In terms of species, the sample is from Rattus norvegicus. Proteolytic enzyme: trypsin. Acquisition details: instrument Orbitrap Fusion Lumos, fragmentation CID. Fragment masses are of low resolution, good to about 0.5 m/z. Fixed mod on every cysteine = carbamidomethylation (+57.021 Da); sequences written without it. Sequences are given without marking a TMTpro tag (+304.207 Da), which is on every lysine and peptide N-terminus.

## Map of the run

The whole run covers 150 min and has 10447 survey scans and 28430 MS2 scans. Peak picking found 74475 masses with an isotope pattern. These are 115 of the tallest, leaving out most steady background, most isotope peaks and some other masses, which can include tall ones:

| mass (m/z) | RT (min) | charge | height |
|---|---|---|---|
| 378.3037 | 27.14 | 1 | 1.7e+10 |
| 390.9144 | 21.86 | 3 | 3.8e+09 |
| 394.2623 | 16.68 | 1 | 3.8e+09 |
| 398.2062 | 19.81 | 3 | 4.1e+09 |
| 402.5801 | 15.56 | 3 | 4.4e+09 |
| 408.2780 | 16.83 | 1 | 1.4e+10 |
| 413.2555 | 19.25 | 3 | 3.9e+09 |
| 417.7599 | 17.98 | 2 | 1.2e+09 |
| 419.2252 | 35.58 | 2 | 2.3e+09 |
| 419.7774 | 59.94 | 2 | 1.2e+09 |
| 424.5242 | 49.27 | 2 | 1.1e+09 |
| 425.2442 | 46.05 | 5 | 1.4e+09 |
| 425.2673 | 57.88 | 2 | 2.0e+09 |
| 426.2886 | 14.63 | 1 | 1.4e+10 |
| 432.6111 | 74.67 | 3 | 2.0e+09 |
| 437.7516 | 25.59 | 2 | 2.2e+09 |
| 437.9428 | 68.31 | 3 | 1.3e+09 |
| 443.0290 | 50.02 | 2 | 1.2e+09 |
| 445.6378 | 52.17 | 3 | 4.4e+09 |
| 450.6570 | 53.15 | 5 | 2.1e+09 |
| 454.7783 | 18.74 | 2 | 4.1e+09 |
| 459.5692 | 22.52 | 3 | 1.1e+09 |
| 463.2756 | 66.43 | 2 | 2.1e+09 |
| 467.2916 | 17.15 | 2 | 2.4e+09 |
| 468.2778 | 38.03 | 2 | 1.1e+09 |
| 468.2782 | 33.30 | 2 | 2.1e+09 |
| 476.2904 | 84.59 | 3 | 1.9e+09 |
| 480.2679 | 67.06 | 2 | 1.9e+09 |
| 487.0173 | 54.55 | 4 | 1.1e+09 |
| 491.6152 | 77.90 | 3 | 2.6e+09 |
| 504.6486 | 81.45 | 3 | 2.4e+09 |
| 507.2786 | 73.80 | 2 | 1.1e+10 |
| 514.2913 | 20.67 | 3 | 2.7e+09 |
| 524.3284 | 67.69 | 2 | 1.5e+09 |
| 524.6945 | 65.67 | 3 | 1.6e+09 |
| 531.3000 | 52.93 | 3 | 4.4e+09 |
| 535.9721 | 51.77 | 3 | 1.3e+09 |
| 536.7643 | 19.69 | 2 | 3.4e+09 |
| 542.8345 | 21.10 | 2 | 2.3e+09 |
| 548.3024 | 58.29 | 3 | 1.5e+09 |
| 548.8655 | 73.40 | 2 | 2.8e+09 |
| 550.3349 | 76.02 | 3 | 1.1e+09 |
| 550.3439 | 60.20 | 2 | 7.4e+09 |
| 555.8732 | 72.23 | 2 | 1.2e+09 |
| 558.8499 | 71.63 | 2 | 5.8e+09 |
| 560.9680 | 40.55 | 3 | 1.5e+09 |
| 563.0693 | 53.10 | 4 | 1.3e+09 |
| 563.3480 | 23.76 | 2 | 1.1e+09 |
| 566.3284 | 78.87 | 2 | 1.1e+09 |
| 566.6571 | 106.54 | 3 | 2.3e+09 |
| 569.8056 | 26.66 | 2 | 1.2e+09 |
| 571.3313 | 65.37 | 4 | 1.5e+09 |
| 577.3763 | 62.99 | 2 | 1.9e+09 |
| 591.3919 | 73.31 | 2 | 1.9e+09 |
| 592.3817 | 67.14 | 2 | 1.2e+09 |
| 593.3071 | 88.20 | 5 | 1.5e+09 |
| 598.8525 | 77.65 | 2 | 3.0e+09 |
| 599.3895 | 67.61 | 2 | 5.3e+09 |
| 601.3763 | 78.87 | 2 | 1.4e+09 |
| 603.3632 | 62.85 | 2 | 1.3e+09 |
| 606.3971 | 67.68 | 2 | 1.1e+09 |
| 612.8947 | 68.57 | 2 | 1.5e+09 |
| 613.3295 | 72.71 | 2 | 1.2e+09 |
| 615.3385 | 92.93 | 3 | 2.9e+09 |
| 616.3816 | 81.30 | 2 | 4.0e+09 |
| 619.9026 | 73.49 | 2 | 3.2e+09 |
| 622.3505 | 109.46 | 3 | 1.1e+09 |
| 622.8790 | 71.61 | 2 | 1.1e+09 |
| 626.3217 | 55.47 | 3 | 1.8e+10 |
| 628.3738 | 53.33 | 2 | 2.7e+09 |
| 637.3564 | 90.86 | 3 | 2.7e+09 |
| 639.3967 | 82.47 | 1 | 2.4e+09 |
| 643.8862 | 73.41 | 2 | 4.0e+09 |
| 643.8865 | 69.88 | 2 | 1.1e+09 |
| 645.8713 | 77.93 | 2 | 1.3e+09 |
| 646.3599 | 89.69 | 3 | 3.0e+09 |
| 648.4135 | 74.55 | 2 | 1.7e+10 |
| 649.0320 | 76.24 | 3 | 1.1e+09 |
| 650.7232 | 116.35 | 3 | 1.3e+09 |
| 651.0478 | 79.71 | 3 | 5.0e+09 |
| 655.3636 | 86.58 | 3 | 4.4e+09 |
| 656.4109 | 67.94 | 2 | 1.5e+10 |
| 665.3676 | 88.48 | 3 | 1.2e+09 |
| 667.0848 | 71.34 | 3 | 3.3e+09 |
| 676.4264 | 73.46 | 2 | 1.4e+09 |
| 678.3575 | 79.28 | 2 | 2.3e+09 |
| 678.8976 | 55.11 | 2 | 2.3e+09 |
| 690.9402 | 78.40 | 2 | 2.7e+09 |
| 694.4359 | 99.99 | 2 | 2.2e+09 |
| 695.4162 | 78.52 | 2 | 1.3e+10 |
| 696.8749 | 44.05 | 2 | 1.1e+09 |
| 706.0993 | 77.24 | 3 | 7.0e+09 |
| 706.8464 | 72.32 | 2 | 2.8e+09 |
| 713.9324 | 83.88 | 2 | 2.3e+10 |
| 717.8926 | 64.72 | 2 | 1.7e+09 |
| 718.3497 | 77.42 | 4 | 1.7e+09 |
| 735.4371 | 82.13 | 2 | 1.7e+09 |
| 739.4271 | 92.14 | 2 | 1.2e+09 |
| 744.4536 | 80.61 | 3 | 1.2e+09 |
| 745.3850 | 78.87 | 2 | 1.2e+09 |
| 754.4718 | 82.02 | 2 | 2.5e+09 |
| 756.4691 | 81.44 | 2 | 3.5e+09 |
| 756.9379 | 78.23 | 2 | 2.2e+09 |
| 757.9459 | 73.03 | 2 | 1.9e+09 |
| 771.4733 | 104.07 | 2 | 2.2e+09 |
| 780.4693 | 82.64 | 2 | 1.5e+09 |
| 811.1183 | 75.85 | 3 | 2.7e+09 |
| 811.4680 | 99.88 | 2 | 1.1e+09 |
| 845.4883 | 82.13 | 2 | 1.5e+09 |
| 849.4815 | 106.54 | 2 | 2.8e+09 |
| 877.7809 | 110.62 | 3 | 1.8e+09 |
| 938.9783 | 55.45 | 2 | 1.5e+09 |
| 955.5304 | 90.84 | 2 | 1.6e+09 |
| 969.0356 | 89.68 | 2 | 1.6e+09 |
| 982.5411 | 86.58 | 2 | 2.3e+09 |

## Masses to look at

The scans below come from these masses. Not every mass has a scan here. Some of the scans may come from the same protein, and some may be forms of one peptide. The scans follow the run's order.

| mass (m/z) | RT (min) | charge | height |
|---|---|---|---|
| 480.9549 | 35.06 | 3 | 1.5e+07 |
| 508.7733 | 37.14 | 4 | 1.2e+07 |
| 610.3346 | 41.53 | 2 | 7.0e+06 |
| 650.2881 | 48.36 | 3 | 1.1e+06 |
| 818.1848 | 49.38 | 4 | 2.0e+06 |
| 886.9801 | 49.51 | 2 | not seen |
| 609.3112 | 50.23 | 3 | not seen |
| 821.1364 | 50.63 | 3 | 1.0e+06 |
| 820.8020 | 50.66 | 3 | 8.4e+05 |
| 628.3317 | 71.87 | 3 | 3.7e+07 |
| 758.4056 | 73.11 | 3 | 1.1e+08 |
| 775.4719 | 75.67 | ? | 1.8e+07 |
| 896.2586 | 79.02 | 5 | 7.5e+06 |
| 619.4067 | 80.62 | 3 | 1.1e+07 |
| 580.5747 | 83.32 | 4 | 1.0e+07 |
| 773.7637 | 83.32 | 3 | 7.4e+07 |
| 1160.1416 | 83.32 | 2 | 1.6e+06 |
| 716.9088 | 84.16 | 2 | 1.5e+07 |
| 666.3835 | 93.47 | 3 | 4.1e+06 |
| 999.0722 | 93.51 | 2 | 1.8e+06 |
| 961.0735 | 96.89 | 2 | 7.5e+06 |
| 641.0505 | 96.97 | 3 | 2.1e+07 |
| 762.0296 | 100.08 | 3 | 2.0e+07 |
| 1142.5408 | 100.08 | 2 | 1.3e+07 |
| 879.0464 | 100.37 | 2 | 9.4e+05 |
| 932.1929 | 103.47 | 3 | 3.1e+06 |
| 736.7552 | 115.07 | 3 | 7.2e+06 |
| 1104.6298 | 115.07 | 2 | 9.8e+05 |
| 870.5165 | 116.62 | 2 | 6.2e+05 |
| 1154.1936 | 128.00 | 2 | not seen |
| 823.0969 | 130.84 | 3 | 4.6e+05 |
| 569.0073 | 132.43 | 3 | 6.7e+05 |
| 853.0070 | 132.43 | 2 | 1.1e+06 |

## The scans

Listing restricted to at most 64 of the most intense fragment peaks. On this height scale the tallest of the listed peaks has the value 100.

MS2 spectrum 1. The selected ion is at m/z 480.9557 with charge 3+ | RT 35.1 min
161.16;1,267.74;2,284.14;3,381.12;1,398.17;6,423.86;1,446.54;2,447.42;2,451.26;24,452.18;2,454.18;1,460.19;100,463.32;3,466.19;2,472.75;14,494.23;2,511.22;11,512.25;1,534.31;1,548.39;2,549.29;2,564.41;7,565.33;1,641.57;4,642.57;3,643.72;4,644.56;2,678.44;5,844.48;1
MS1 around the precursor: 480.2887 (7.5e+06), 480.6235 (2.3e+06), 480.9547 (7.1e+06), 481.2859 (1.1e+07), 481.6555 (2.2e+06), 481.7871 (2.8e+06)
Potential peptides: unknown

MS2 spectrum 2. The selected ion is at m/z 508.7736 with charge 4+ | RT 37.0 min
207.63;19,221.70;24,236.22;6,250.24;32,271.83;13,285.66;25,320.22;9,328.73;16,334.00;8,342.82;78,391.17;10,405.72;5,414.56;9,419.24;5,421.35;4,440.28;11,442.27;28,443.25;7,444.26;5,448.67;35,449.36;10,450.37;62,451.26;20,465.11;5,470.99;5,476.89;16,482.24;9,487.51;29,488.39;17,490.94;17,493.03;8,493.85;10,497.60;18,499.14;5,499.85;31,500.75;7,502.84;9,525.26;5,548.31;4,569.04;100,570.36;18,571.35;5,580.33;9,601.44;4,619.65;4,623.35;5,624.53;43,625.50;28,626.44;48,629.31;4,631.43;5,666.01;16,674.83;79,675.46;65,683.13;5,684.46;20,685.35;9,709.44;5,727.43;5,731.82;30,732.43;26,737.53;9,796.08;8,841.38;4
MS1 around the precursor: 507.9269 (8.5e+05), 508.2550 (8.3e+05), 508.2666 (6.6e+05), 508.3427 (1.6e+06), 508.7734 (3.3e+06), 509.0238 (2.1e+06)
Potential peptides:
#1 HGANPDLRDEDGK (99%)
Protein: E3 ubiquitin-protein ligase (Hectd1, D3ZLS5)
Fragment assignments:
| m/z | ion |
|---|---|
| 221.70 | b1++ |
| 250.24 | b2++ |
| 285.66 | b3++ |
| 342.82 | b4++ |
| 391.17 | b5++ |
| 442.27 | b1 |
| 443.25 | b1 isotope |
| 448.67 | b6++ |
| 450.37 | y9+++ |
| 499.14 | b2 |
| 569.04 | y7++ |
| 570.36 | b3 |
| 571.35 | b3 isotope |
| 623.35 | y3 |
| 626.44 | y8++ |
| 674.83 | y9++ |
| 684.46 | b4 |
| 685.35 | b4 isotope |
| 731.82 | y10++ |
| 796.08 | y12++ |

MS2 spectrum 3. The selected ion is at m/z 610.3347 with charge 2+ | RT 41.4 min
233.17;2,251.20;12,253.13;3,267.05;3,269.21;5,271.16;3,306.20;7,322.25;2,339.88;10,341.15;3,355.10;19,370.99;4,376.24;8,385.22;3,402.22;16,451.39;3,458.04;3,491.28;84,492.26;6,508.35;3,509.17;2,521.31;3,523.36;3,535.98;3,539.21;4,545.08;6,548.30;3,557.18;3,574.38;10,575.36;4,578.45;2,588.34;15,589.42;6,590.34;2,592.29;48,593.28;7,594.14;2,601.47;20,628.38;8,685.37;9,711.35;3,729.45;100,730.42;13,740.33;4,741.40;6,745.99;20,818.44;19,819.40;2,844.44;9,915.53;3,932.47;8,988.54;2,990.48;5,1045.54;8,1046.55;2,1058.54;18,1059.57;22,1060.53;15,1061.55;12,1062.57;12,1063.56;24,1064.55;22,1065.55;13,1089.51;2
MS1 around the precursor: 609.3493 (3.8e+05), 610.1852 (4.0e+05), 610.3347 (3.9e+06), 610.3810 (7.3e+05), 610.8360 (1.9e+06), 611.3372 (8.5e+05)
Potential peptides:
#1 ADTPENLR (99%)
Protein: Lasp-2 (Nebl, A6JM82)
Fragment assignments:
| m/z | ion |
|---|---|
| 271.16 | y2-NH3 |
| 376.24 | b1 |
| 385.22 | y3-NH3 |
| 402.22 | y3 |
| 491.28 | b2 |
| 492.26 | b2 isotope |
| 574.38 | b3-H2O |
| 575.36 | b3-H2O isotope |
| 592.29 | b3 |
| 593.28 | b3 isotope |
| 601.47 | precursor-H2O++ |
| 628.38 | y5 |
| 711.35 | y6-H2O |
| 729.45 | y6 |
| 730.42 | y6 isotope |
| 818.44 | b5 |
| 819.40 | b5 isotope |
| 844.44 | y7 |
| 915.53 | b6-NH3 |
| 932.47 | b6 |
| 1045.54 | b7 |
| 1046.55 | b7 isotope |

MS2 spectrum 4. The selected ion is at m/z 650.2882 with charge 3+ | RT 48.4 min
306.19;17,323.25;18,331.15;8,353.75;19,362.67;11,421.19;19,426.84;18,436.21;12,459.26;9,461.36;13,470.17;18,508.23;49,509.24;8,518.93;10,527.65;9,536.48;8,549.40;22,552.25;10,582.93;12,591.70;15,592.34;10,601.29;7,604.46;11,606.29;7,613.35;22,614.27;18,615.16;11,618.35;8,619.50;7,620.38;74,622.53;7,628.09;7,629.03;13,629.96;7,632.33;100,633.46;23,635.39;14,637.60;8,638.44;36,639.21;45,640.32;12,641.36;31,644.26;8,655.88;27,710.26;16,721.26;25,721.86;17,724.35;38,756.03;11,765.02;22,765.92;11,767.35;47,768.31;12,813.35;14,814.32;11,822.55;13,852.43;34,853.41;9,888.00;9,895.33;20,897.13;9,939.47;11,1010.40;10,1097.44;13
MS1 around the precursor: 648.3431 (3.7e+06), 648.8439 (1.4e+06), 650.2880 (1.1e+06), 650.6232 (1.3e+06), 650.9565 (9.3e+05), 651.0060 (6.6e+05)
Potential peptides:
#1 SCTAQSDQGAMSDMR (99%)
Protein: Reversion-inducing-cysteine-rich protein with kazal motifs (Reck, A0A8I5ZRL0)
Fragment assignments:
| m/z | ion |
|---|---|
| 306.19 | y2 |
| 421.19 | y3 |
| 508.23 | y4 |
| 509.24 | y4 isotope |
| 518.93 | b7-H2O++ |
| 549.40 | y10++ |
| 552.25 | b2 |
| 582.93 | b8-H2O++ |
| 591.70 | b8++ |
| 613.35 | y11++ |
| 620.38 | b9++ |
| 639.21 | y5 |
| 640.32 | y5 isotope |
| 644.26 | precursor-H2O+++ |
| 655.88 | b10++ |
| 710.26 | y6 |
| 721.26 | b11++ |
| 724.35 | b4 |
| 756.03 | b12-H2O++ |
| 765.02 | b12++ |
| 767.35 | y7 |
| 768.31 | y7 isotope |
| 813.35 | b13-H2O++ |
| 822.55 | b13++ |
| 852.43 | b5 |
| 853.41 | b5 isotope |
| 888.00 | b14++ |
| 895.33 | y8 |
| 939.47 | b6 |
| 1010.40 | y9 |
| 1097.44 | y10 |

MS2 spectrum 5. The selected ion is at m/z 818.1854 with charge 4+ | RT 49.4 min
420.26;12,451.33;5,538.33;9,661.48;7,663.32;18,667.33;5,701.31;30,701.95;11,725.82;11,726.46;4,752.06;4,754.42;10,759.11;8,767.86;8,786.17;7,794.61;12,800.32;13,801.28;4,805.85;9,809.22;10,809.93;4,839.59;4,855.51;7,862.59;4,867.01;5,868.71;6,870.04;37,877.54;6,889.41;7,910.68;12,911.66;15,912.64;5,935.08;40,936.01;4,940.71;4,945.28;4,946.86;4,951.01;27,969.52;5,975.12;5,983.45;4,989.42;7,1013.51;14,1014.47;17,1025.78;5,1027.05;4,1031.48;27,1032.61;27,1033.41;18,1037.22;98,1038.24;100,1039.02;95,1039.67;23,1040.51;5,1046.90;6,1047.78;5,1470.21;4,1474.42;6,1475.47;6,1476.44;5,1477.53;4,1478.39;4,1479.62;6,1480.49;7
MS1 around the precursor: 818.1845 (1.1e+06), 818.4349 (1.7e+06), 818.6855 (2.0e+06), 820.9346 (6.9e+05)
Potential peptides:
#1 DNEPEKESSEDKNTSESK (99%)
Protein: Swi5-dependent recombination DNA repair protein 1 homolog (Sfr1, Q6TXG9)
Fragment assignments:
| m/z | ion |
|---|---|
| 420.26 | b1 |
| 451.33 | y1 |
| 538.33 | y2 |
| 661.48 | b6++ |
| 663.32 | b3 |
| 667.33 | y3 |
| 701.31 | y7++ |
| 725.82 | b7++ |
| 754.42 | y4 |
| 759.11 | y8++ |
| 794.61 | y13+++ |
| 805.85 | b13+++ |
| 855.51 | y5 |
| 867.01 | y10++ |
| 870.04 | y15+++ |
| 877.54 | b10++ |
| 889.41 | b5 |
| 910.68 | y11++ |
| 911.66 | b16+++ |
| 935.08 | b11++ |
| 951.01 | y17+++ |
| 969.52 | y6 |
| 975.12 | y12++ |

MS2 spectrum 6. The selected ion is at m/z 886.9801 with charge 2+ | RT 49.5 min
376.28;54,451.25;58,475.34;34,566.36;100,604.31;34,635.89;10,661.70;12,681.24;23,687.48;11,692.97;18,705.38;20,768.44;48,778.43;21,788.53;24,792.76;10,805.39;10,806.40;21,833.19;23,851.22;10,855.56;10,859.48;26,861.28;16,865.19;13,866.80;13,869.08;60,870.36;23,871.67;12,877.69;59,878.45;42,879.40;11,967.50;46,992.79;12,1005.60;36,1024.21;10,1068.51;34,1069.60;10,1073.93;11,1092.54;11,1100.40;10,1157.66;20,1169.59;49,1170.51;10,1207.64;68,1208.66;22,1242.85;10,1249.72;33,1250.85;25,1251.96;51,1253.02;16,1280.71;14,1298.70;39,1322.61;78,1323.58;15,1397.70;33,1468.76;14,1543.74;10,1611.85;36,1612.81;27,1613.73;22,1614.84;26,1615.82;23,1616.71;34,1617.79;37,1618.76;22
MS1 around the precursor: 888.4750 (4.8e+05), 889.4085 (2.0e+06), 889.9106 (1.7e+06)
Potential peptides:
#1 AVETTAQSDN(+0.98)K (99%)
Protein: V-type proton ATPase catalytic subunit A (Atp6v1a, A0A1W2Q641)
Fragment assignments:
| m/z | ion |
|---|---|
| 376.28 | b1 |
| 451.25 | y1 |
| 475.34 | b2 |
| 566.36 | y2 |
| 604.31 | b3 |
| 681.24 | y3 |
| 687.48 | b4-H2O |
| 705.38 | b4 |
| 768.44 | y4 |
| 778.43 | a5 |
| 788.53 | b5-H2O |
| 806.40 | b5 |
| 859.48 | b6-H2O |
| 967.50 | y6 |
| 1005.60 | b7 |
| 1068.51 | y7 |
| 1069.60 | y7 isotope |
| 1092.54 | b8 |
| 1169.59 | y8 |
| 1170.51 | y8 isotope |
| 1207.64 | b9 |
| 1208.66 | b9 isotope |
| 1280.71 | y9-H2O |
| 1298.70 | y9 |
| 1322.61 | b10 |
| 1323.58 | b10 isotope |
| 1397.70 | y10 |

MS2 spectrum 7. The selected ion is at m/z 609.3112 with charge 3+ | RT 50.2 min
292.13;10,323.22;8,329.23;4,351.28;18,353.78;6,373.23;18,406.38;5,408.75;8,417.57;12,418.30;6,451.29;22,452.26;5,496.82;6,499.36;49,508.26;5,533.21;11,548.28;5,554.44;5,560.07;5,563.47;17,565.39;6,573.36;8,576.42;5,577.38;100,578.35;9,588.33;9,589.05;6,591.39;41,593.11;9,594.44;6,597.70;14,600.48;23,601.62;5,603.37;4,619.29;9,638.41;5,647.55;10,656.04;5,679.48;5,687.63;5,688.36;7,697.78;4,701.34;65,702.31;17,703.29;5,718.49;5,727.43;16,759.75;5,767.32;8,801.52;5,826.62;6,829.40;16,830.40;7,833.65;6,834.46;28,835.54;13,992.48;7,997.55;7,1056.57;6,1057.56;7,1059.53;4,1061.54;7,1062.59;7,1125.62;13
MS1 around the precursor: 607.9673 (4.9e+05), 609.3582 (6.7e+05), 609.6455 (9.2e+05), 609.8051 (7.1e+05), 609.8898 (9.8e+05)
Potential peptides:
#1 AATASQYQPACPTR (99%)
Protein: Protein N-terminal glutamine amidohydrolase (Ntaq1, Q5BJV9)
Fragment assignments:
| m/z | ion |
|---|---|
| 351.28 | y6++ |
| 373.23 | y3 |
| 496.82 | y8++ |
| 499.36 | b7++ |
| 533.21 | y4 |
| 548.28 | b3 |
| 563.47 | b8++ |
| 591.39 | a4 |
| 619.29 | b4 |
| 647.55 | b10++ |
| 688.36 | b5-H2O |
| 701.34 | y6 |
| 702.31 | y6 isotope |
| 727.43 | b11++ |
| 829.40 | y7 |
| 830.40 | y7 isotope |
| 834.46 | b6 |
| 835.54 | b6 isotope |
| 992.48 | y8 |
| 997.55 | b7 |
| 1125.62 | b8 |

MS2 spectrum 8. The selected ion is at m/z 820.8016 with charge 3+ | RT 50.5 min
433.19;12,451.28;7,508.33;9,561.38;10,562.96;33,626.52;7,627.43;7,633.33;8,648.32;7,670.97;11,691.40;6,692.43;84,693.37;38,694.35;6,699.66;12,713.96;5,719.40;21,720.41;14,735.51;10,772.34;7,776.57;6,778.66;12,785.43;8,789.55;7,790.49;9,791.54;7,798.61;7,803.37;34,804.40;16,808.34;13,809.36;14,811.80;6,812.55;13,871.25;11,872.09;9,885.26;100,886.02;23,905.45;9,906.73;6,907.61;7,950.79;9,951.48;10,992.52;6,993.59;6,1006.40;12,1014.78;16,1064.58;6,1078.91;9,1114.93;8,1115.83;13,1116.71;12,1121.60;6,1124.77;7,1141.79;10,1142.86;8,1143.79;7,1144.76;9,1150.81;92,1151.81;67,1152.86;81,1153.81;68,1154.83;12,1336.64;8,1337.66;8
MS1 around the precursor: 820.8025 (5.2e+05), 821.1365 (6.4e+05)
Potential peptides:
#1 QQSAVSSAGSEKPSGK (99%)
Protein: Transcriptional regulator ATRX (Atrx, P70486)
Fragment assignments:
| m/z | ion |
|---|---|
| 433.19 | b1 |
| 451.28 | y1 |
| 508.33 | y2 |
| 561.38 | b2 |
| 562.96 | y5++ |
| 648.32 | b3 |
| 670.97 | y7++ or y15-H2O+++ |
| 692.43 | y4 |
| 693.37 | y4 isotope |
| 699.66 | y8++ |
| 719.40 | b4 |
| 778.66 | y10++ |
| 790.49 | a5 |
| 885.26 | b12++ |
| 905.45 | b6 |
| 950.79 | y14++ |
| 992.52 | b7 |
| 1014.78 | y15++ |
| 1124.77 | y5 |
| 1336.64 | b11 |
| 1337.66 | b11 isotope |

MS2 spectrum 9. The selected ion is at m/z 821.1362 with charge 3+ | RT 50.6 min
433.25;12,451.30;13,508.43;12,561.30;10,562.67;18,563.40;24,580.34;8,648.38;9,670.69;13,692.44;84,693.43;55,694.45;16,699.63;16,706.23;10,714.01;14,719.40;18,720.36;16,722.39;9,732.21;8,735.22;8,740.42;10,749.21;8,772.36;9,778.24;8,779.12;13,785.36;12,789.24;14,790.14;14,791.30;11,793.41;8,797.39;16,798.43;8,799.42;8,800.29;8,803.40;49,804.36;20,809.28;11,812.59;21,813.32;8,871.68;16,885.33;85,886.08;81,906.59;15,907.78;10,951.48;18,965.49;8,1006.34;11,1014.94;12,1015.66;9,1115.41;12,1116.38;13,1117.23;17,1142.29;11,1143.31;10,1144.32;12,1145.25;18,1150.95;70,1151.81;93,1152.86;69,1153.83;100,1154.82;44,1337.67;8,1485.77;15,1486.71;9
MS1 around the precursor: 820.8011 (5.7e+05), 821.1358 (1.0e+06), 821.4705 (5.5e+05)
Potential peptides:
#1 QQSAVSSAGSEKPSGK selected as M+1 (99%)
Protein: Transcriptional regulator ATRX (Atrx, P70486)
Fragment assignments:
| m/z | ion |
|---|---|
| 433.25 | b1 |
| 451.30 | y1 |
| 508.43 | y2 |
| 561.30 | b2 |
| 648.38 | b3 |
| 692.44 | y4 |
| 699.63 | y8++ |
| 719.40 | b4 |
| 735.22 | y9++ |
| 778.24 | y10++ |
| 871.68 | y12++ |
| 885.33 | b12++ |
| 1014.94 | y15++ |

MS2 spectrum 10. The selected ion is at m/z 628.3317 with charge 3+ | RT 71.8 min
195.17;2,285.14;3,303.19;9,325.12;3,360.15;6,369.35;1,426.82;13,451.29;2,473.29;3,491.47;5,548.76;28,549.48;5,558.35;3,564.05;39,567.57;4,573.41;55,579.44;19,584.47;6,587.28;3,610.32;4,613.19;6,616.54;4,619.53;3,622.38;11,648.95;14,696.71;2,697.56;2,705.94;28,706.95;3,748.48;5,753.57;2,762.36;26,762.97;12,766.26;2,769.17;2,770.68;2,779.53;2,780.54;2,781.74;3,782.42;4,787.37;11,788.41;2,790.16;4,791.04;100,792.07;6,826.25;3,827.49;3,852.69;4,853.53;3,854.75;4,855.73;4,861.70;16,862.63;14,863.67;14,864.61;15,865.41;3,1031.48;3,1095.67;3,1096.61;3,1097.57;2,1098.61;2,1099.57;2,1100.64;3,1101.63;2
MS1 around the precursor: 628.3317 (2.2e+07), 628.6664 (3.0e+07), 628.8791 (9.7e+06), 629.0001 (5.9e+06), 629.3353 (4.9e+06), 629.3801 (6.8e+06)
Potential peptides:
#1 KDEDAENLGHF (99%)
Protein: Sodium/potassium-transporting ATPase subunit beta-2 (Atp1b2, P13638)
Fragment assignments:
| m/z | ion |
|---|---|
| 303.19 | y2 |
| 360.15 | y3 |
| 426.82 | b2++ |
| 473.29 | y4 |
| 491.47 | b3++ |
| 548.76 | b4++ |
| 573.41 | b10+++ or y10++ |
| 584.47 | b5++ |
| 587.28 | y5 |
| 622.38 | precursor-H2O+++ |
| 648.95 | b6++ |
| 705.94 | b7++ |
| 762.36 | b8++ |
| 787.37 | y7 |
| 788.41 | y7 isotope |
| 791.04 | b9++ |
| 852.69 | b2 |
| 1031.48 | y9 |
| 1096.61 | b4 |
| 1097.57 | b4 isotope |

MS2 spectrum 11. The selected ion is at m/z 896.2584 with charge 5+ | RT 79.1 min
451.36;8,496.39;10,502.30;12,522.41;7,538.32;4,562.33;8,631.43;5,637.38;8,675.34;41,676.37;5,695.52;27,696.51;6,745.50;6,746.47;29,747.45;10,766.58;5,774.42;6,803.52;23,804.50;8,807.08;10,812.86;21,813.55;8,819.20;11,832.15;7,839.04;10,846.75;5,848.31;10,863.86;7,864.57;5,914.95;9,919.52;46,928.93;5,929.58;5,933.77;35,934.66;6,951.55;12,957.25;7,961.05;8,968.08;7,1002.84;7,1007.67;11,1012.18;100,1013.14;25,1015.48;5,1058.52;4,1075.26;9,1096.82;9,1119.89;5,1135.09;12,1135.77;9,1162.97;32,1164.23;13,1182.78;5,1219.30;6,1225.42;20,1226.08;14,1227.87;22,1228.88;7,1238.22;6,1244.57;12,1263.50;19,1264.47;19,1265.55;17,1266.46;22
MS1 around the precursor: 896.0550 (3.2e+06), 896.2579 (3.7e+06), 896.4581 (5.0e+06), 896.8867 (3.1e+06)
Potential peptides:
#1 VSALAGPSSDDENEEESKPEKEDEPQEDAK selected as M+1 (98%)
Protein: E3 ubiquitin-protein ligase (Hectd1, D3ZLS5)
Fragment assignments:
| m/z | ion |
|---|---|
| 451.36 | y1 |
| 496.39 | y6++ |
| 522.41 | y2 |
| 562.33 | b3 |
| 637.38 | y3 |
| 675.34 | b4 |
| 676.37 | b4 isotope |
| 746.47 | b5 |
| 747.45 | b5 isotope |
| 766.58 | y4 |
| 803.52 | b6 |
| 804.50 | b6 isotope |
| 968.08 | b16++ |
| 1096.82 | y20+++ |
| 1135.09 | y21+++ |
| 1162.97 | b24+++ |
| 1164.23 | y22+++ |
| 1225.42 | y24+++ |
| 1227.87 | b18++ |
| 1244.57 | y25+++ |

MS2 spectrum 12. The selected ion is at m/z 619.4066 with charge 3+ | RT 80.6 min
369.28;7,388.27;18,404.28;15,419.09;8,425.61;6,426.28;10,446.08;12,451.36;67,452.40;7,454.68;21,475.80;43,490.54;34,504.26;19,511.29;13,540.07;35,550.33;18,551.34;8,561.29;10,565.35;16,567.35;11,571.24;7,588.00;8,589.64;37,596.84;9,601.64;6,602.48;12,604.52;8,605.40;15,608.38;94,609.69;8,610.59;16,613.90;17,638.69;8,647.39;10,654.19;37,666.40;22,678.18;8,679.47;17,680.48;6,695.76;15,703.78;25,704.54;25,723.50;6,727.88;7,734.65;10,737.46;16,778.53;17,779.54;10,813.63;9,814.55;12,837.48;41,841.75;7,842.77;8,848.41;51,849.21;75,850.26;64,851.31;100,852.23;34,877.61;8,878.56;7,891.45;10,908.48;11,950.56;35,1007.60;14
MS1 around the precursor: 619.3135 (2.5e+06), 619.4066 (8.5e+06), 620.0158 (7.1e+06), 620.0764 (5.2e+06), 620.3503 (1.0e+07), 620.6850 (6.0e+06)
Potential peptides:
#1 KLEVVEVK (99%)
Protein: protein-tyrosine-phosphatase (Ptprm, A0A0G2K8V0)
Fragment assignments:
| m/z | ion |
|---|---|
| 369.28 | b1++ |
| 451.36 | y1 |
| 452.40 | y1 isotope |
| 490.54 | b3++ |
| 504.26 | y6++ |
| 540.07 | b4++ |
| 550.33 | y2 |
| 589.64 | b5++ |
| 654.19 | b6++ |
| 679.47 | y3 |
| 680.48 | y3 isotope |
| 703.78 | b7++ |
| 737.46 | b1 |
| 778.53 | y4 |
| 779.54 | y4 isotope |
| 877.61 | y5 |

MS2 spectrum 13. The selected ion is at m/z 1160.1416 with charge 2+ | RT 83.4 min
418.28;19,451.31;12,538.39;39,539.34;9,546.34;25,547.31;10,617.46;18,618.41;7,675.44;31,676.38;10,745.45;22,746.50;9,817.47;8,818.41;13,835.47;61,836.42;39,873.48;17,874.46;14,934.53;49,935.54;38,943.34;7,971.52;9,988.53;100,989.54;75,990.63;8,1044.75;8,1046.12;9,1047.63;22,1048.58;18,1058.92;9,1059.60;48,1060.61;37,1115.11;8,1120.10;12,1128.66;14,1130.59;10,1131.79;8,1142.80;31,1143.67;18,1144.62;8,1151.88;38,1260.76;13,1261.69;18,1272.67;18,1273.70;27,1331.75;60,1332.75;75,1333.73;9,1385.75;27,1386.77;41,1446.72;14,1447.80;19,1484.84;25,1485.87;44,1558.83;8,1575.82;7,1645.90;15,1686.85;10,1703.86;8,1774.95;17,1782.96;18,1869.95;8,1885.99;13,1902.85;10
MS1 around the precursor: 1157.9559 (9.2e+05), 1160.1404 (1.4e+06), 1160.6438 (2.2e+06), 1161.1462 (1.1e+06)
Potential peptides:
#1 LQAQQDAVNIVCHSK (99%)
Protein: 26S proteasome non-ATPase regulatory subunit 4 (Psmd4, A6K2U1)
Fragment assignments:
| m/z | ion |
|---|---|
| 418.28 | b1 |
| 451.31 | y1 |
| 538.39 | y2 |
| 539.34 | y2 isotope |
| 546.34 | b2 |
| 547.31 | b2 isotope |
| 617.46 | b3 |
| 618.41 | b3 isotope |
| 675.44 | y3 |
| 676.38 | y3 isotope |
| 745.45 | b4 |
| 746.50 | b4 isotope |
| 817.47 | y4-H2O |
| 818.41 | y4-NH3 |
| 835.47 | y4 |
| 836.42 | y4 isotope |
| 873.48 | b5 |
| 934.53 | y5 |
| 971.52 | b6-NH3 |
| 988.53 | b6 |
| 989.54 | b6 isotope |
| 1047.63 | y6 |
| 1048.58 | y6 isotope |
| 1059.60 | b7 |
| 1060.61 | b7 isotope |
| 1260.76 | y8 |
| 1272.67 | b9 |
| 1331.75 | y9 |
| 1385.75 | b10 |
| 1446.72 | y10 |
| 1484.84 | b11 |

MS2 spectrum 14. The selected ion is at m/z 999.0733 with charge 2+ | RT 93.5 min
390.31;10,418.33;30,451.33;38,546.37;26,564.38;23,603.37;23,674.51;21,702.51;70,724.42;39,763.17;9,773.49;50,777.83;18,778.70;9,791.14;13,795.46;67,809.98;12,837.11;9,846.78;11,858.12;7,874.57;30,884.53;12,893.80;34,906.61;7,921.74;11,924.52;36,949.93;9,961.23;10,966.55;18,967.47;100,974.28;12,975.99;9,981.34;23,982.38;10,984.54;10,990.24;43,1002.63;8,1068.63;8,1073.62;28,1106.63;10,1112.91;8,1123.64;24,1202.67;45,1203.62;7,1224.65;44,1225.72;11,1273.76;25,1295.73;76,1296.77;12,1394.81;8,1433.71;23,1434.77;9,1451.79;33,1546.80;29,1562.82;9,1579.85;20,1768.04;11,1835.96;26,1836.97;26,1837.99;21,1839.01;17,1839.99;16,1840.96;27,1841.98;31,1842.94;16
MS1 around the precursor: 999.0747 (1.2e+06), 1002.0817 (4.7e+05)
Potential peptides:
#1 LQGVATQAEACLK (99%)
Protein: E3 ubiquitin-protein ligase TTC3 (Ttc3, D3ZSP7)
Fragment assignments:
| m/z | ion |
|---|---|
| 390.31 | a1 |
| 418.33 | b1 |
| 451.33 | y1 |
| 546.37 | b2 |
| 564.38 | y2 |
| 603.37 | b3 |
| 674.51 | a4 |
| 702.51 | b4 |
| 724.42 | y3 |
| 773.49 | b5 |
| 795.46 | y4 |
| 874.57 | b6 |
| 906.61 | y5-H2O |
| 924.52 | y5 |
| 984.54 | b7-H2O |
| 990.24 | precursor-H2O++ |
| 1002.63 | b7 |
| 1073.62 | b8 |
| 1106.63 | y7-NH3 |
| 1123.64 | y7 |
| 1202.67 | b9 |
| 1203.62 | b9 isotope |
| 1224.65 | y8 |
| 1225.72 | y8 isotope |
| 1273.76 | b10 |
| 1295.73 | y9 |
| 1296.77 | y9 isotope |
| 1394.81 | y10 |
| 1433.71 | b11 |
| 1451.79 | y11 |
| 1546.80 | b12 |
| 1562.82 | y12-NH3 |
| 1579.85 | y12 |

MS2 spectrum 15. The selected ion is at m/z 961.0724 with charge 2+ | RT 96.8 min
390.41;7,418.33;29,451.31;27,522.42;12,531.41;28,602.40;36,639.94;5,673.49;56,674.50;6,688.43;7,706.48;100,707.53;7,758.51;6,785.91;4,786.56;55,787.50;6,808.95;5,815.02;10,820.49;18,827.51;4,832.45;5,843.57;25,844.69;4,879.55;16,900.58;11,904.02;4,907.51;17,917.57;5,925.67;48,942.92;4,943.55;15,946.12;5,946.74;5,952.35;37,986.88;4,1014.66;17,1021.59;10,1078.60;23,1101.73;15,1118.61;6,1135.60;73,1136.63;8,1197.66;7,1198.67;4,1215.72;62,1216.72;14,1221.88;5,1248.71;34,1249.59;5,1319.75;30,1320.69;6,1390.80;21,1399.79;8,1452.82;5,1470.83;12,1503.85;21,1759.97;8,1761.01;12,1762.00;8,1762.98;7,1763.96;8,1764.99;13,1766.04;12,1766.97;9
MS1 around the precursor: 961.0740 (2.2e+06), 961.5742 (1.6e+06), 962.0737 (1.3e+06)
Potential peptides:
#1 LLAALGGNSNPSAK (99%)
Protein: Large ribosomal subunit protein P2 (Rplp2, P02401)
Fragment assignments:
| m/z | ion |
|---|---|
| 390.41 | a1 |
| 418.33 | b1 |
| 451.31 | y1 |
| 522.42 | y2 |
| 531.41 | b2 |
| 602.40 | b3 |
| 673.49 | b4 |
| 674.50 | b4 isotope |
| 688.43 | y4-H2O |
| 706.48 | y4 |
| 707.53 | y4 isotope |
| 758.51 | a5 |
| 786.56 | b5 |
| 787.50 | b5 isotope |
| 820.49 | y5 |
| 843.57 | b6 |
| 844.69 | b6 isotope |
| 900.58 | b7 |
| 907.51 | y6 |
| 952.35 | precursor-H2O++ |
| 1014.66 | b8 |
| 1021.59 | y7 |
| 1078.60 | y8 |
| 1101.73 | b9 |
| 1118.61 | y9-NH3 |
| 1135.60 | y9 |
| 1136.63 | y9 isotope |
| 1197.66 | b10-H2O |
| 1215.72 | b10 |
| 1216.72 | b10 isotope |
| 1248.71 | y10 |
| 1249.59 | y10 isotope |
| 1319.75 | y11 |
| 1320.69 | y11 isotope |
| 1390.80 | y12 |
| 1399.79 | b12 |
| 1452.82 | b13-H2O |
| 1470.83 | b13 |
| 1503.85 | y13 |

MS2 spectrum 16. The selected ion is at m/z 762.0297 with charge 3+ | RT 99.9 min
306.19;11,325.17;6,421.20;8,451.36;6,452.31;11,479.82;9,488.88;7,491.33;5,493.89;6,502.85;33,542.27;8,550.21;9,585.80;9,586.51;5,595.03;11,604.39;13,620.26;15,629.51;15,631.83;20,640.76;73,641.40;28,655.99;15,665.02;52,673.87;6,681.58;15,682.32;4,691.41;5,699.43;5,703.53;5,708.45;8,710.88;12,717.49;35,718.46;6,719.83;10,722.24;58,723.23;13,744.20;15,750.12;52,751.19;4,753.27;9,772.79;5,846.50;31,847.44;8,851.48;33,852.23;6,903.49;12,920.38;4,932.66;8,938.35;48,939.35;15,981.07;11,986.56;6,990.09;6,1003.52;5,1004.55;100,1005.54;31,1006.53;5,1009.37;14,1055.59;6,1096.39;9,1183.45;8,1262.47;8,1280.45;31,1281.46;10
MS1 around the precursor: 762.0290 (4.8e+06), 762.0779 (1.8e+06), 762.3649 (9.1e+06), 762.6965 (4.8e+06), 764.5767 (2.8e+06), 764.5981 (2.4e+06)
Potential peptides:
#1 WLLEGTPSSASEGDEDMR (99%)
Protein: Paralemmin-1 (Palm, Q920Q0)
Fragment assignments:
| m/z | ion |
|---|---|
| 306.19 | y2 |
| 421.20 | y3 |
| 452.31 | b5++ |
| 491.33 | b1 |
| 502.85 | b6++ |
| 550.21 | y4 |
| 595.03 | b8++ |
| 604.39 | b2 |
| 629.51 | b9-H2O++ |
| 631.83 | y12-H2O++ |
| 640.76 | y12++ |
| 665.02 | b10-H2O++ |
| 673.87 | b10++ |
| 682.32 | y13-H2O++ |
| 691.41 | y13++ |
| 699.43 | b3-H2O |
| 708.45 | b11-H2O++ |
| 710.88 | y14-H2O++ |
| 717.49 | b11++ or b3 |
| 719.83 | y14++ |
| 722.24 | y6 |
| 723.23 | y6 isotope |
| 772.79 | b12-H2O++ |
| 846.50 | b4 |
| 847.44 | b4 isotope |
| 851.48 | y7 |
| 903.49 | b5 |
| 920.38 | y8-H2O |
| 932.66 | b15++ |
| 938.35 | y8 |
| 939.35 | y8 isotope |
| 981.07 | b16-H2O++ |
| 986.56 | b6-H2O |
| 990.09 | b16++ |
| 1004.55 | b6 |
| 1005.54 | b6 isotope |
| 1009.37 | y9 |
| 1055.59 | b17++ |
| 1096.39 | y10 |
| 1183.45 | y11 |
| 1262.47 | y12-H2O |
| 1280.45 | y12 |
| 1281.46 | y12 isotope |

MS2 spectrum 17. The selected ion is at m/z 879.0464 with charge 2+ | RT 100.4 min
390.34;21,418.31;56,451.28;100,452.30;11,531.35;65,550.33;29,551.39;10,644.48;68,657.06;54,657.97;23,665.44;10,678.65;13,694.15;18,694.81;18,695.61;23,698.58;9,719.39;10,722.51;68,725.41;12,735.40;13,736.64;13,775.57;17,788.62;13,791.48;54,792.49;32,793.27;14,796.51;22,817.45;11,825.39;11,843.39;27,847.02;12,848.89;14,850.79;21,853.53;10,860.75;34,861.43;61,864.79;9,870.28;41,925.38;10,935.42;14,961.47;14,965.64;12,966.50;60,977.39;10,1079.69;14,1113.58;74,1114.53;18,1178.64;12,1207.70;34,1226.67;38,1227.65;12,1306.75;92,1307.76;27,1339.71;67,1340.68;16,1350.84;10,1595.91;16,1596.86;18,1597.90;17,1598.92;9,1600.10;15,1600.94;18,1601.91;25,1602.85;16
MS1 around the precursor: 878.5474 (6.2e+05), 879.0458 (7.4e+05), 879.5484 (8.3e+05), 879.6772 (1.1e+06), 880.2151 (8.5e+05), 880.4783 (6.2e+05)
Potential peptides:
#1 IIIFSSGGQVK (99%)
Protein: E3 ubiquitin-protein ligase TTC3 (Ttc3, D3ZSP7)
Fragment assignments:
| m/z | ion |
|---|---|
| 390.34 | a1 |
| 418.31 | b1 |
| 451.28 | y1 |
| 452.30 | y1 isotope |
| 531.35 | b2 |
| 550.33 | y2 |
| 551.39 | y2 isotope |
| 644.48 | b3 |
| 735.40 | y4 |
| 791.48 | b4 |
| 792.49 | y5 |
| 870.28 | precursor-H2O++ |
| 965.64 | b6 |
| 966.50 | y7 |
| 1079.69 | b8 |
| 1113.58 | y8 |
| 1114.53 | y8 isotope |
| 1207.70 | b9 |
| 1226.67 | y9 |
| 1227.65 | y9 isotope |
| 1306.75 | b10 |
| 1307.76 | b10 isotope |
| 1339.71 | y10 |
| 1340.68 | y10 isotope |

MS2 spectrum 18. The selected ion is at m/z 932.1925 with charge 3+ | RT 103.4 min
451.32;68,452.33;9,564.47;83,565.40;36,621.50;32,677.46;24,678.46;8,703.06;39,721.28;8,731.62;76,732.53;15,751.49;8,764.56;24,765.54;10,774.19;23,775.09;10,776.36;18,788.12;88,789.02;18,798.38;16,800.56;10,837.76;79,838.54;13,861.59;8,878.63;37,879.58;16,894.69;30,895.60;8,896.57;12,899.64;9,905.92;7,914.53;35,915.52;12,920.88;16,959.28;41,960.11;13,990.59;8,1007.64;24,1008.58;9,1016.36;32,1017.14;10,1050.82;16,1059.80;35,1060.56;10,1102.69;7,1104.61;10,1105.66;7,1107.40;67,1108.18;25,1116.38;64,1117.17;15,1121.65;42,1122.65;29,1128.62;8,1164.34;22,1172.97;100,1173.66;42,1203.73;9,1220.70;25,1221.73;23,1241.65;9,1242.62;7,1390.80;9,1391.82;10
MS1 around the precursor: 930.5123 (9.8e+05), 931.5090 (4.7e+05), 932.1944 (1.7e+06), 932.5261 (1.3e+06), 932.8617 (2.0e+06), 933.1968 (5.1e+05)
Potential peptides:
#1 VGSHITGGDIYGIVNENSLIK (99%)
Protein: V-type proton ATPase catalytic subunit A (Atp6v1a, A0A1W2Q641)
Fragment assignments:
| m/z | ion |
|---|---|
| 451.32 | y1 |
| 452.33 | y1 isotope |
| 564.47 | y2 |
| 565.40 | y2 isotope |
| 621.50 | b10++ |
| 677.46 | y3 |
| 678.46 | y3 isotope |
| 703.06 | b11++ |
| 731.62 | b12++ |
| 764.56 | y4 |
| 765.54 | y4 isotope |
| 788.12 | b13++ |
| 837.76 | b14++ |
| 861.59 | y5-NH3 |
| 878.63 | y5 |
| 879.58 | y5 isotope |
| 894.69 | b15++ |
| 899.64 | b6 |
| 959.28 | b16++ |
| 1007.64 | y6 |
| 1008.58 | y6 isotope |
| 1016.36 | b17++ |
| 1059.80 | b18++ |
| 1104.61 | y7-NH3 |
| 1105.66 | y7-NH3 isotope |
| 1116.38 | b19++ |
| 1121.65 | y7 |
| 1122.65 | y7 isotope |
| 1128.62 | b9 |
| 1172.97 | b20++ |
| 1203.73 | y8-NH3 |
| 1220.70 | y8 |
| 1221.73 | y8 isotope |
| 1241.65 | b10 |
| 1242.62 | b10 isotope |
| 1390.80 | y10 |

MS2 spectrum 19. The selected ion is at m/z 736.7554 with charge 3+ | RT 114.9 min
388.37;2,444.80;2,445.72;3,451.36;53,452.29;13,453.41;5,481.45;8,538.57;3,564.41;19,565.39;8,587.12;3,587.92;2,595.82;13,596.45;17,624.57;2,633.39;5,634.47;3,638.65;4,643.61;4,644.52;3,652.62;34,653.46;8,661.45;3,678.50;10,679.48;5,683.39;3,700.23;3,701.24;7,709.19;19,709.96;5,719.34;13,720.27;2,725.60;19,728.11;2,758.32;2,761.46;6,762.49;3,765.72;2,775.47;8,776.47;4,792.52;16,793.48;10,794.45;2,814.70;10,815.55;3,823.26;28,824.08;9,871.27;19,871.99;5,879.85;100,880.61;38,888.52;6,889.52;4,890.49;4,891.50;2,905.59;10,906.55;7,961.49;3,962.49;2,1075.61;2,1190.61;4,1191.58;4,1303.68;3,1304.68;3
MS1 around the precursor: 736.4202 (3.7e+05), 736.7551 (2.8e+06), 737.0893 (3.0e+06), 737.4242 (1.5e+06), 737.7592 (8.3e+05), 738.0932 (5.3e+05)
Potential peptides:
#1 NTLQEANDILNNLK (99%)
Protein: Laminin subunit gamma-1 (Lamc1, F1MAA7)
Fragment assignments:
| m/z | ion |
|---|---|
| 451.36 | y1 |
| 452.29 | y1 isotope |
| 564.41 | y2 |
| 565.39 | y2 isotope |
| 595.82 | b8++ |
| 624.57 | y8++ |
| 633.39 | b3 |
| 634.47 | b3 isotope |
| 652.62 | b9++ |
| 661.45 | y3-NH3 |
| 678.50 | y3 |
| 679.48 | y3 isotope |
| 709.19 | b10++ |
| 761.46 | b4 |
| 762.49 | b4 isotope |
| 775.47 | y4-NH3 |
| 776.47 | y4-NH3 isotope |
| 792.52 | y4 |
| 793.48 | y4 isotope |
| 823.26 | b12++ |
| 879.85 | b13++ |
| 890.49 | b5 |
| 891.50 | b5 isotope |
| 905.59 | y5 |
| 906.55 | y5 isotope |
| 961.49 | b6 |
| 962.49 | b6 isotope |
| 1075.61 | b7 |
| 1190.61 | b8 |
| 1191.58 | b8 isotope |
| 1303.68 | b9 |

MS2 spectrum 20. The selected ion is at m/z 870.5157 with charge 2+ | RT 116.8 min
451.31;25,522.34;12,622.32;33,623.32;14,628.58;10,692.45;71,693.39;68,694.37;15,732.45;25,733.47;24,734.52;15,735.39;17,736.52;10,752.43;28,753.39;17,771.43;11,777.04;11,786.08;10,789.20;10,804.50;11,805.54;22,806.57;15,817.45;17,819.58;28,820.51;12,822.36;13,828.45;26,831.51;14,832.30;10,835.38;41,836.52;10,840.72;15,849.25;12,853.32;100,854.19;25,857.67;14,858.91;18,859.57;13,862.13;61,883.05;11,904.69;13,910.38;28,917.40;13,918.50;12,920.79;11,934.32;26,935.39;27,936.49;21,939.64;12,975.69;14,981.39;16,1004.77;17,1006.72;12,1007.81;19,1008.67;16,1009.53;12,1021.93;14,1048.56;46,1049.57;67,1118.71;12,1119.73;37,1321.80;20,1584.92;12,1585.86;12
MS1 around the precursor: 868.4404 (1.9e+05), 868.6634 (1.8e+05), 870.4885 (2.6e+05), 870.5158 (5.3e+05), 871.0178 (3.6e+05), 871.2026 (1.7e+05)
Potential peptides:
#1 DSDLSLLPPPLLR (90%)
Protein: Tachykinin-3 (Tac3, P08435)
Fragment assignments:
| m/z | ion |
|---|---|
| 622.32 | b3 |
| 623.32 | b3 isotope |
| 692.45 | y6 |
| 735.39 | b4 |
| 736.52 | b4 isotope |
| 804.50 | b5-H2O |
| 805.54 | y7 |
| 806.57 | y7 isotope |
| 822.36 | b5 |
| 917.40 | b6-H2O |
| 935.39 | b6 |
| 936.49 | b6 isotope |
| 1048.56 | b7 |
| 1118.71 | y10 |
| 1321.80 | b10-H2O |

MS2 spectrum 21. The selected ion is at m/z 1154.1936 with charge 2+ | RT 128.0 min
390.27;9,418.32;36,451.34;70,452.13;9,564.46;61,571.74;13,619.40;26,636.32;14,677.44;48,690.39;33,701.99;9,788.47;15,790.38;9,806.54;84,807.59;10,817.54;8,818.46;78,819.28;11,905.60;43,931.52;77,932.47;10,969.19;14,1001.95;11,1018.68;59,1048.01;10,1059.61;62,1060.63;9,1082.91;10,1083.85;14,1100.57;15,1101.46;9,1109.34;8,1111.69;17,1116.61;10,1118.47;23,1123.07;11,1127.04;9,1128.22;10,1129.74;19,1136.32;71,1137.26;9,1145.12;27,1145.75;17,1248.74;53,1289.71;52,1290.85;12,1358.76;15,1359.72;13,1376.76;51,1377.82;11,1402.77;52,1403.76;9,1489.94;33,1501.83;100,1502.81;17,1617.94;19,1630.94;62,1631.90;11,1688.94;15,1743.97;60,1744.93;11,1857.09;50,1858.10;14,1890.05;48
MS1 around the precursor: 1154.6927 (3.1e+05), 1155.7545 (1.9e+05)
Potential peptides:
#1 ISNAQLQTELVEILK (99%)
Protein: Cullin-5 (Cul5, Q9JJ31)
Fragment assignments:
| m/z | ion |
|---|---|
| 390.27 | a1 |
| 418.32 | b1 |
| 451.34 | y1 |
| 564.46 | y2 |
| 619.40 | b3 |
| 677.44 | y3 |
| 690.39 | b4 |
| 788.47 | y4-H2O |
| 790.38 | a5 |
| 806.54 | y4 |
| 807.59 | y4 isotope |
| 818.46 | b5 |
| 819.28 | b5 isotope |
| 905.60 | y5 |
| 931.52 | b6 |
| 932.47 | b6 isotope |
| 1018.68 | y6 |
| 1059.61 | b7 |
| 1060.63 | b7 isotope |
| 1129.74 | y7-H2O |
| 1145.12 | precursor-H2O++ |
| 1248.74 | y8 |
| 1289.71 | b9 |
| 1290.85 | b9 isotope |
| 1358.76 | y9-H2O |
| 1359.72 | y9-H2O isotope |
| 1376.76 | y9 |
| 1377.82 | y9 isotope |
| 1402.77 | b10 |
| 1403.76 | b10 isotope |
| 1489.94 | y10 |
| 1501.83 | b11 |
| 1502.81 | b11 isotope |
| 1617.94 | y11 |
| 1630.94 | b12 |
| 1631.90 | b12 isotope |
| 1688.94 | y12 |
| 1743.97 | b13 |
| 1744.93 | b13 isotope |
| 1857.09 | b14 |
| 1858.10 | b14 isotope |
| 1890.05 | y14 |

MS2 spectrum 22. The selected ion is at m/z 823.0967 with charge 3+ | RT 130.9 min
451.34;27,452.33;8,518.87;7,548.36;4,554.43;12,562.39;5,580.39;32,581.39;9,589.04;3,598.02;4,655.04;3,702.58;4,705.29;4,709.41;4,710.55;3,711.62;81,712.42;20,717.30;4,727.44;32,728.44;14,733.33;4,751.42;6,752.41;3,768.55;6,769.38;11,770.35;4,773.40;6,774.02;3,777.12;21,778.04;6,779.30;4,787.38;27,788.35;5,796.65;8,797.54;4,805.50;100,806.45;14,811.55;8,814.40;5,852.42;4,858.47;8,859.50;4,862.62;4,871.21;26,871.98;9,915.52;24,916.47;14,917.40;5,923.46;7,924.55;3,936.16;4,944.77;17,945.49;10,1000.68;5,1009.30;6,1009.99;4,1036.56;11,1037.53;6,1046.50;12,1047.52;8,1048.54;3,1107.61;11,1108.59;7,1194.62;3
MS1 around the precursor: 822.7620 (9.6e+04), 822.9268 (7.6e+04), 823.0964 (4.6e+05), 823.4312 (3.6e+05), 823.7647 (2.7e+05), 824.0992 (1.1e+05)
Potential peptides:
#1 STETEALASNLMGMFEK (99%)
Protein: Rab GDP dissociation inhibitor alpha (Gdi1, P50398)
Fragment assignments:
| m/z | ion |
|---|---|
| 451.34 | y1 |
| 452.33 | y1 isotope |
| 554.43 | b8++ |
| 562.39 | y2-H2O |
| 580.39 | y2 |
| 581.39 | y2 isotope |
| 709.41 | y3-H2O |
| 711.62 | b11++ |
| 727.44 | y3 |
| 728.44 | y3 isotope |
| 777.12 | b12++ |
| 796.65 | b13-H2O++ |
| 805.50 | b13++ |
| 852.42 | b5 |
| 858.47 | y4 |
| 859.50 | y4 isotope |
| 871.21 | b14++ |
| 915.52 | y5 |
| 916.47 | y5 isotope |
| 944.77 | b15++ |
| 1036.56 | b7 |
| 1037.53 | b7 isotope |
| 1046.50 | y6 |
| 1047.52 | y6 isotope |
| 1107.61 | b8 |
| 1108.59 | b8 isotope |
| 1194.62 | b9 |

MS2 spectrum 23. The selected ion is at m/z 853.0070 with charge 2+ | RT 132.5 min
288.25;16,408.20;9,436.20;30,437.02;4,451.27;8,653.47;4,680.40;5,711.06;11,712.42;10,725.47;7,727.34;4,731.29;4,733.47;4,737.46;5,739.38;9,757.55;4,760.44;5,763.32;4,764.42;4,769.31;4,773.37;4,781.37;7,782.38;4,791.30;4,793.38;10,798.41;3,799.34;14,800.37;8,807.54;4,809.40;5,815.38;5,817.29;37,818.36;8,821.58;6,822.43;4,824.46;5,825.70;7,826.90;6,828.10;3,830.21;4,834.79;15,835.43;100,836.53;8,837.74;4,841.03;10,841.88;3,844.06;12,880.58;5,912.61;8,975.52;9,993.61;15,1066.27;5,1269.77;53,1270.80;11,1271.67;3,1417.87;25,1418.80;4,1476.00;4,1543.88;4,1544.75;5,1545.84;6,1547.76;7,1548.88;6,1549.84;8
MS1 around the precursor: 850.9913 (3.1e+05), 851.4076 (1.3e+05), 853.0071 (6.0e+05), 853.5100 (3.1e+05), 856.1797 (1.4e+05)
Potential peptides:
#1 MPFISIPVLDIR (90%)
Protein: Reversion-inducing-cysteine-rich protein with kazal motifs (Reck, A0A8I5ZRL0)
Fragment assignments:
| m/z | ion |
|---|---|
| 288.25 | y2 |
| 408.20 | a1 |
| 436.20 | b1 |
| 437.02 | b1 isotope |
| 680.40 | b3 |
| 712.42 | y6 |
| 793.38 | b4 |
| 807.54 | y7-H2O |
| 844.06 | precursor-H2O++ |
| 880.58 | b5 |
| 912.61 | y8 |
| 975.52 | b6-H2O |
| 993.61 | b6 |
| 1269.77 | y11 |
| 1270.80 | y11 isotope |
| 1417.87 | b10 |
| 1418.80 | b10 isotope |

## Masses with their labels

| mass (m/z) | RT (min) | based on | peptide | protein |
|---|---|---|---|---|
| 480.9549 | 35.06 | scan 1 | no label | - |
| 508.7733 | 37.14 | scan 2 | HGANPDLRDEDGK | Hectd1 |
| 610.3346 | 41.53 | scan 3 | ADTPENLR | Nebl |
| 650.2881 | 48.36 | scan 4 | SCTAQSDQGAMSDMR | Reck |
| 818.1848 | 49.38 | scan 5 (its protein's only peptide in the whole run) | DNEPEKESSEDKNTSESK | Sfr1 (rests on one peptide) |
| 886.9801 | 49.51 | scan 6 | AVETTAQSDN(+0.98)K | Atp6v1a |
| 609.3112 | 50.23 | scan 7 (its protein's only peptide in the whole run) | AATASQYQPACPTR | Ntaq1 (rests on one peptide) |
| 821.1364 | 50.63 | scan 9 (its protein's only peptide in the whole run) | QQSAVSSAGSEKPSGK selected as M+1 | Atrx (rests on one peptide) |
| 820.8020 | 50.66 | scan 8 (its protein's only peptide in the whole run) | QQSAVSSAGSEKPSGK | Atrx (rests on one peptide) |
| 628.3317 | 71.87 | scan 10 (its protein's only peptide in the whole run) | KDEDAENLGHF | Atp1b2 (rests on one peptide) |
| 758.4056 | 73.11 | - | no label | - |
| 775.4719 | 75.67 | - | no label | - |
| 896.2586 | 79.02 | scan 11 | VSALAGPSSDDENEEESKPEKEDEPQEDAK selected as M+1 | Hectd1 |
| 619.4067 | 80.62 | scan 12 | KLEVVEVK | Ptprm |
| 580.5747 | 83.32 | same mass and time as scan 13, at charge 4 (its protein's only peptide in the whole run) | LQAQQDAVNIVCHSK | Psmd4 (rests on one peptide) |
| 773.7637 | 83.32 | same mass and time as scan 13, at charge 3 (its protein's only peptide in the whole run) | LQAQQDAVNIVCHSK | Psmd4 (rests on one peptide) |
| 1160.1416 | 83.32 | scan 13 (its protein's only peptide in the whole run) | LQAQQDAVNIVCHSK | Psmd4 (rests on one peptide) |
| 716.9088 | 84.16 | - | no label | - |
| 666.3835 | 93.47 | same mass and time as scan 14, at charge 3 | LQGVATQAEACLK | Ttc3 |
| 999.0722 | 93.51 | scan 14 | LQGVATQAEACLK | Ttc3 |
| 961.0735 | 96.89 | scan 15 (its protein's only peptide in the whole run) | LLAALGGNSNPSAK | Rplp2 (rests on one peptide) |
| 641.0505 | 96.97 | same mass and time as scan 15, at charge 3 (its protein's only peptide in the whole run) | LLAALGGNSNPSAK | Rplp2 (rests on one peptide) |
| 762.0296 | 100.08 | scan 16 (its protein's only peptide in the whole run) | WLLEGTPSSASEGDEDMR | Palm (rests on one peptide) |
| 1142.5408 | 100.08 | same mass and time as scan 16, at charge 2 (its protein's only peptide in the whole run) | WLLEGTPSSASEGDEDMR | Palm (rests on one peptide) |
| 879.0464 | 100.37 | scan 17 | IIIFSSGGQVK | Ttc3 |
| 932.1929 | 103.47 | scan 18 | VGSHITGGDIYGIVNENSLIK | Atp6v1a |
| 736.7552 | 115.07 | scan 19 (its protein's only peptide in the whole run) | NTLQEANDILNNLK | Lamc1 (rests on one peptide) |
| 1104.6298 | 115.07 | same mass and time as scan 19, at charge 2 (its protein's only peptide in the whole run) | NTLQEANDILNNLK | Lamc1 (rests on one peptide) |
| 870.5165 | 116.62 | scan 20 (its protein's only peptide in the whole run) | DSDLSLLPPPLLR | Tac3 (rests on one peptide) |
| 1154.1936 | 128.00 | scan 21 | ISNAQLQTELVEILK | Cul5 |
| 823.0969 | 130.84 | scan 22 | STETEALASNLMGMFEK | Gdi1 |
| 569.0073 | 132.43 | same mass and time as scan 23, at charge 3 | MPFISIPVLDIR | Reck |
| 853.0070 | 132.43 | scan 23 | MPFISIPVLDIR | Reck |

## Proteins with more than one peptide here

- Scans 2 and 11: 2 peptides of E3 ubiquitin-protein ligase (Hectd1, D3ZLS5). These scans cover residues 449-461 and 624-653 of its 2610 residues.
- Scans 4 and 23: 2 peptides of Reversion-inducing-cysteine-rich protein with kazal motifs (Reck, A0A8I5ZRL0). These scans cover residues 396-410 and 419-430 of its 999 residues.
- Scans 6 and 18: 2 peptides of V-type proton ATPase catalytic subunit A (Atp6v1a, A0A1W2Q641). These scans cover residues 189-209 and 600-610 of its 663 residues.
- Scans 14 and 17: 2 peptides of E3 ubiquitin-protein ligase TTC3 (Ttc3, D3ZSP7). These scans cover residues 745-755 and 1661-1673 of its 2000 residues.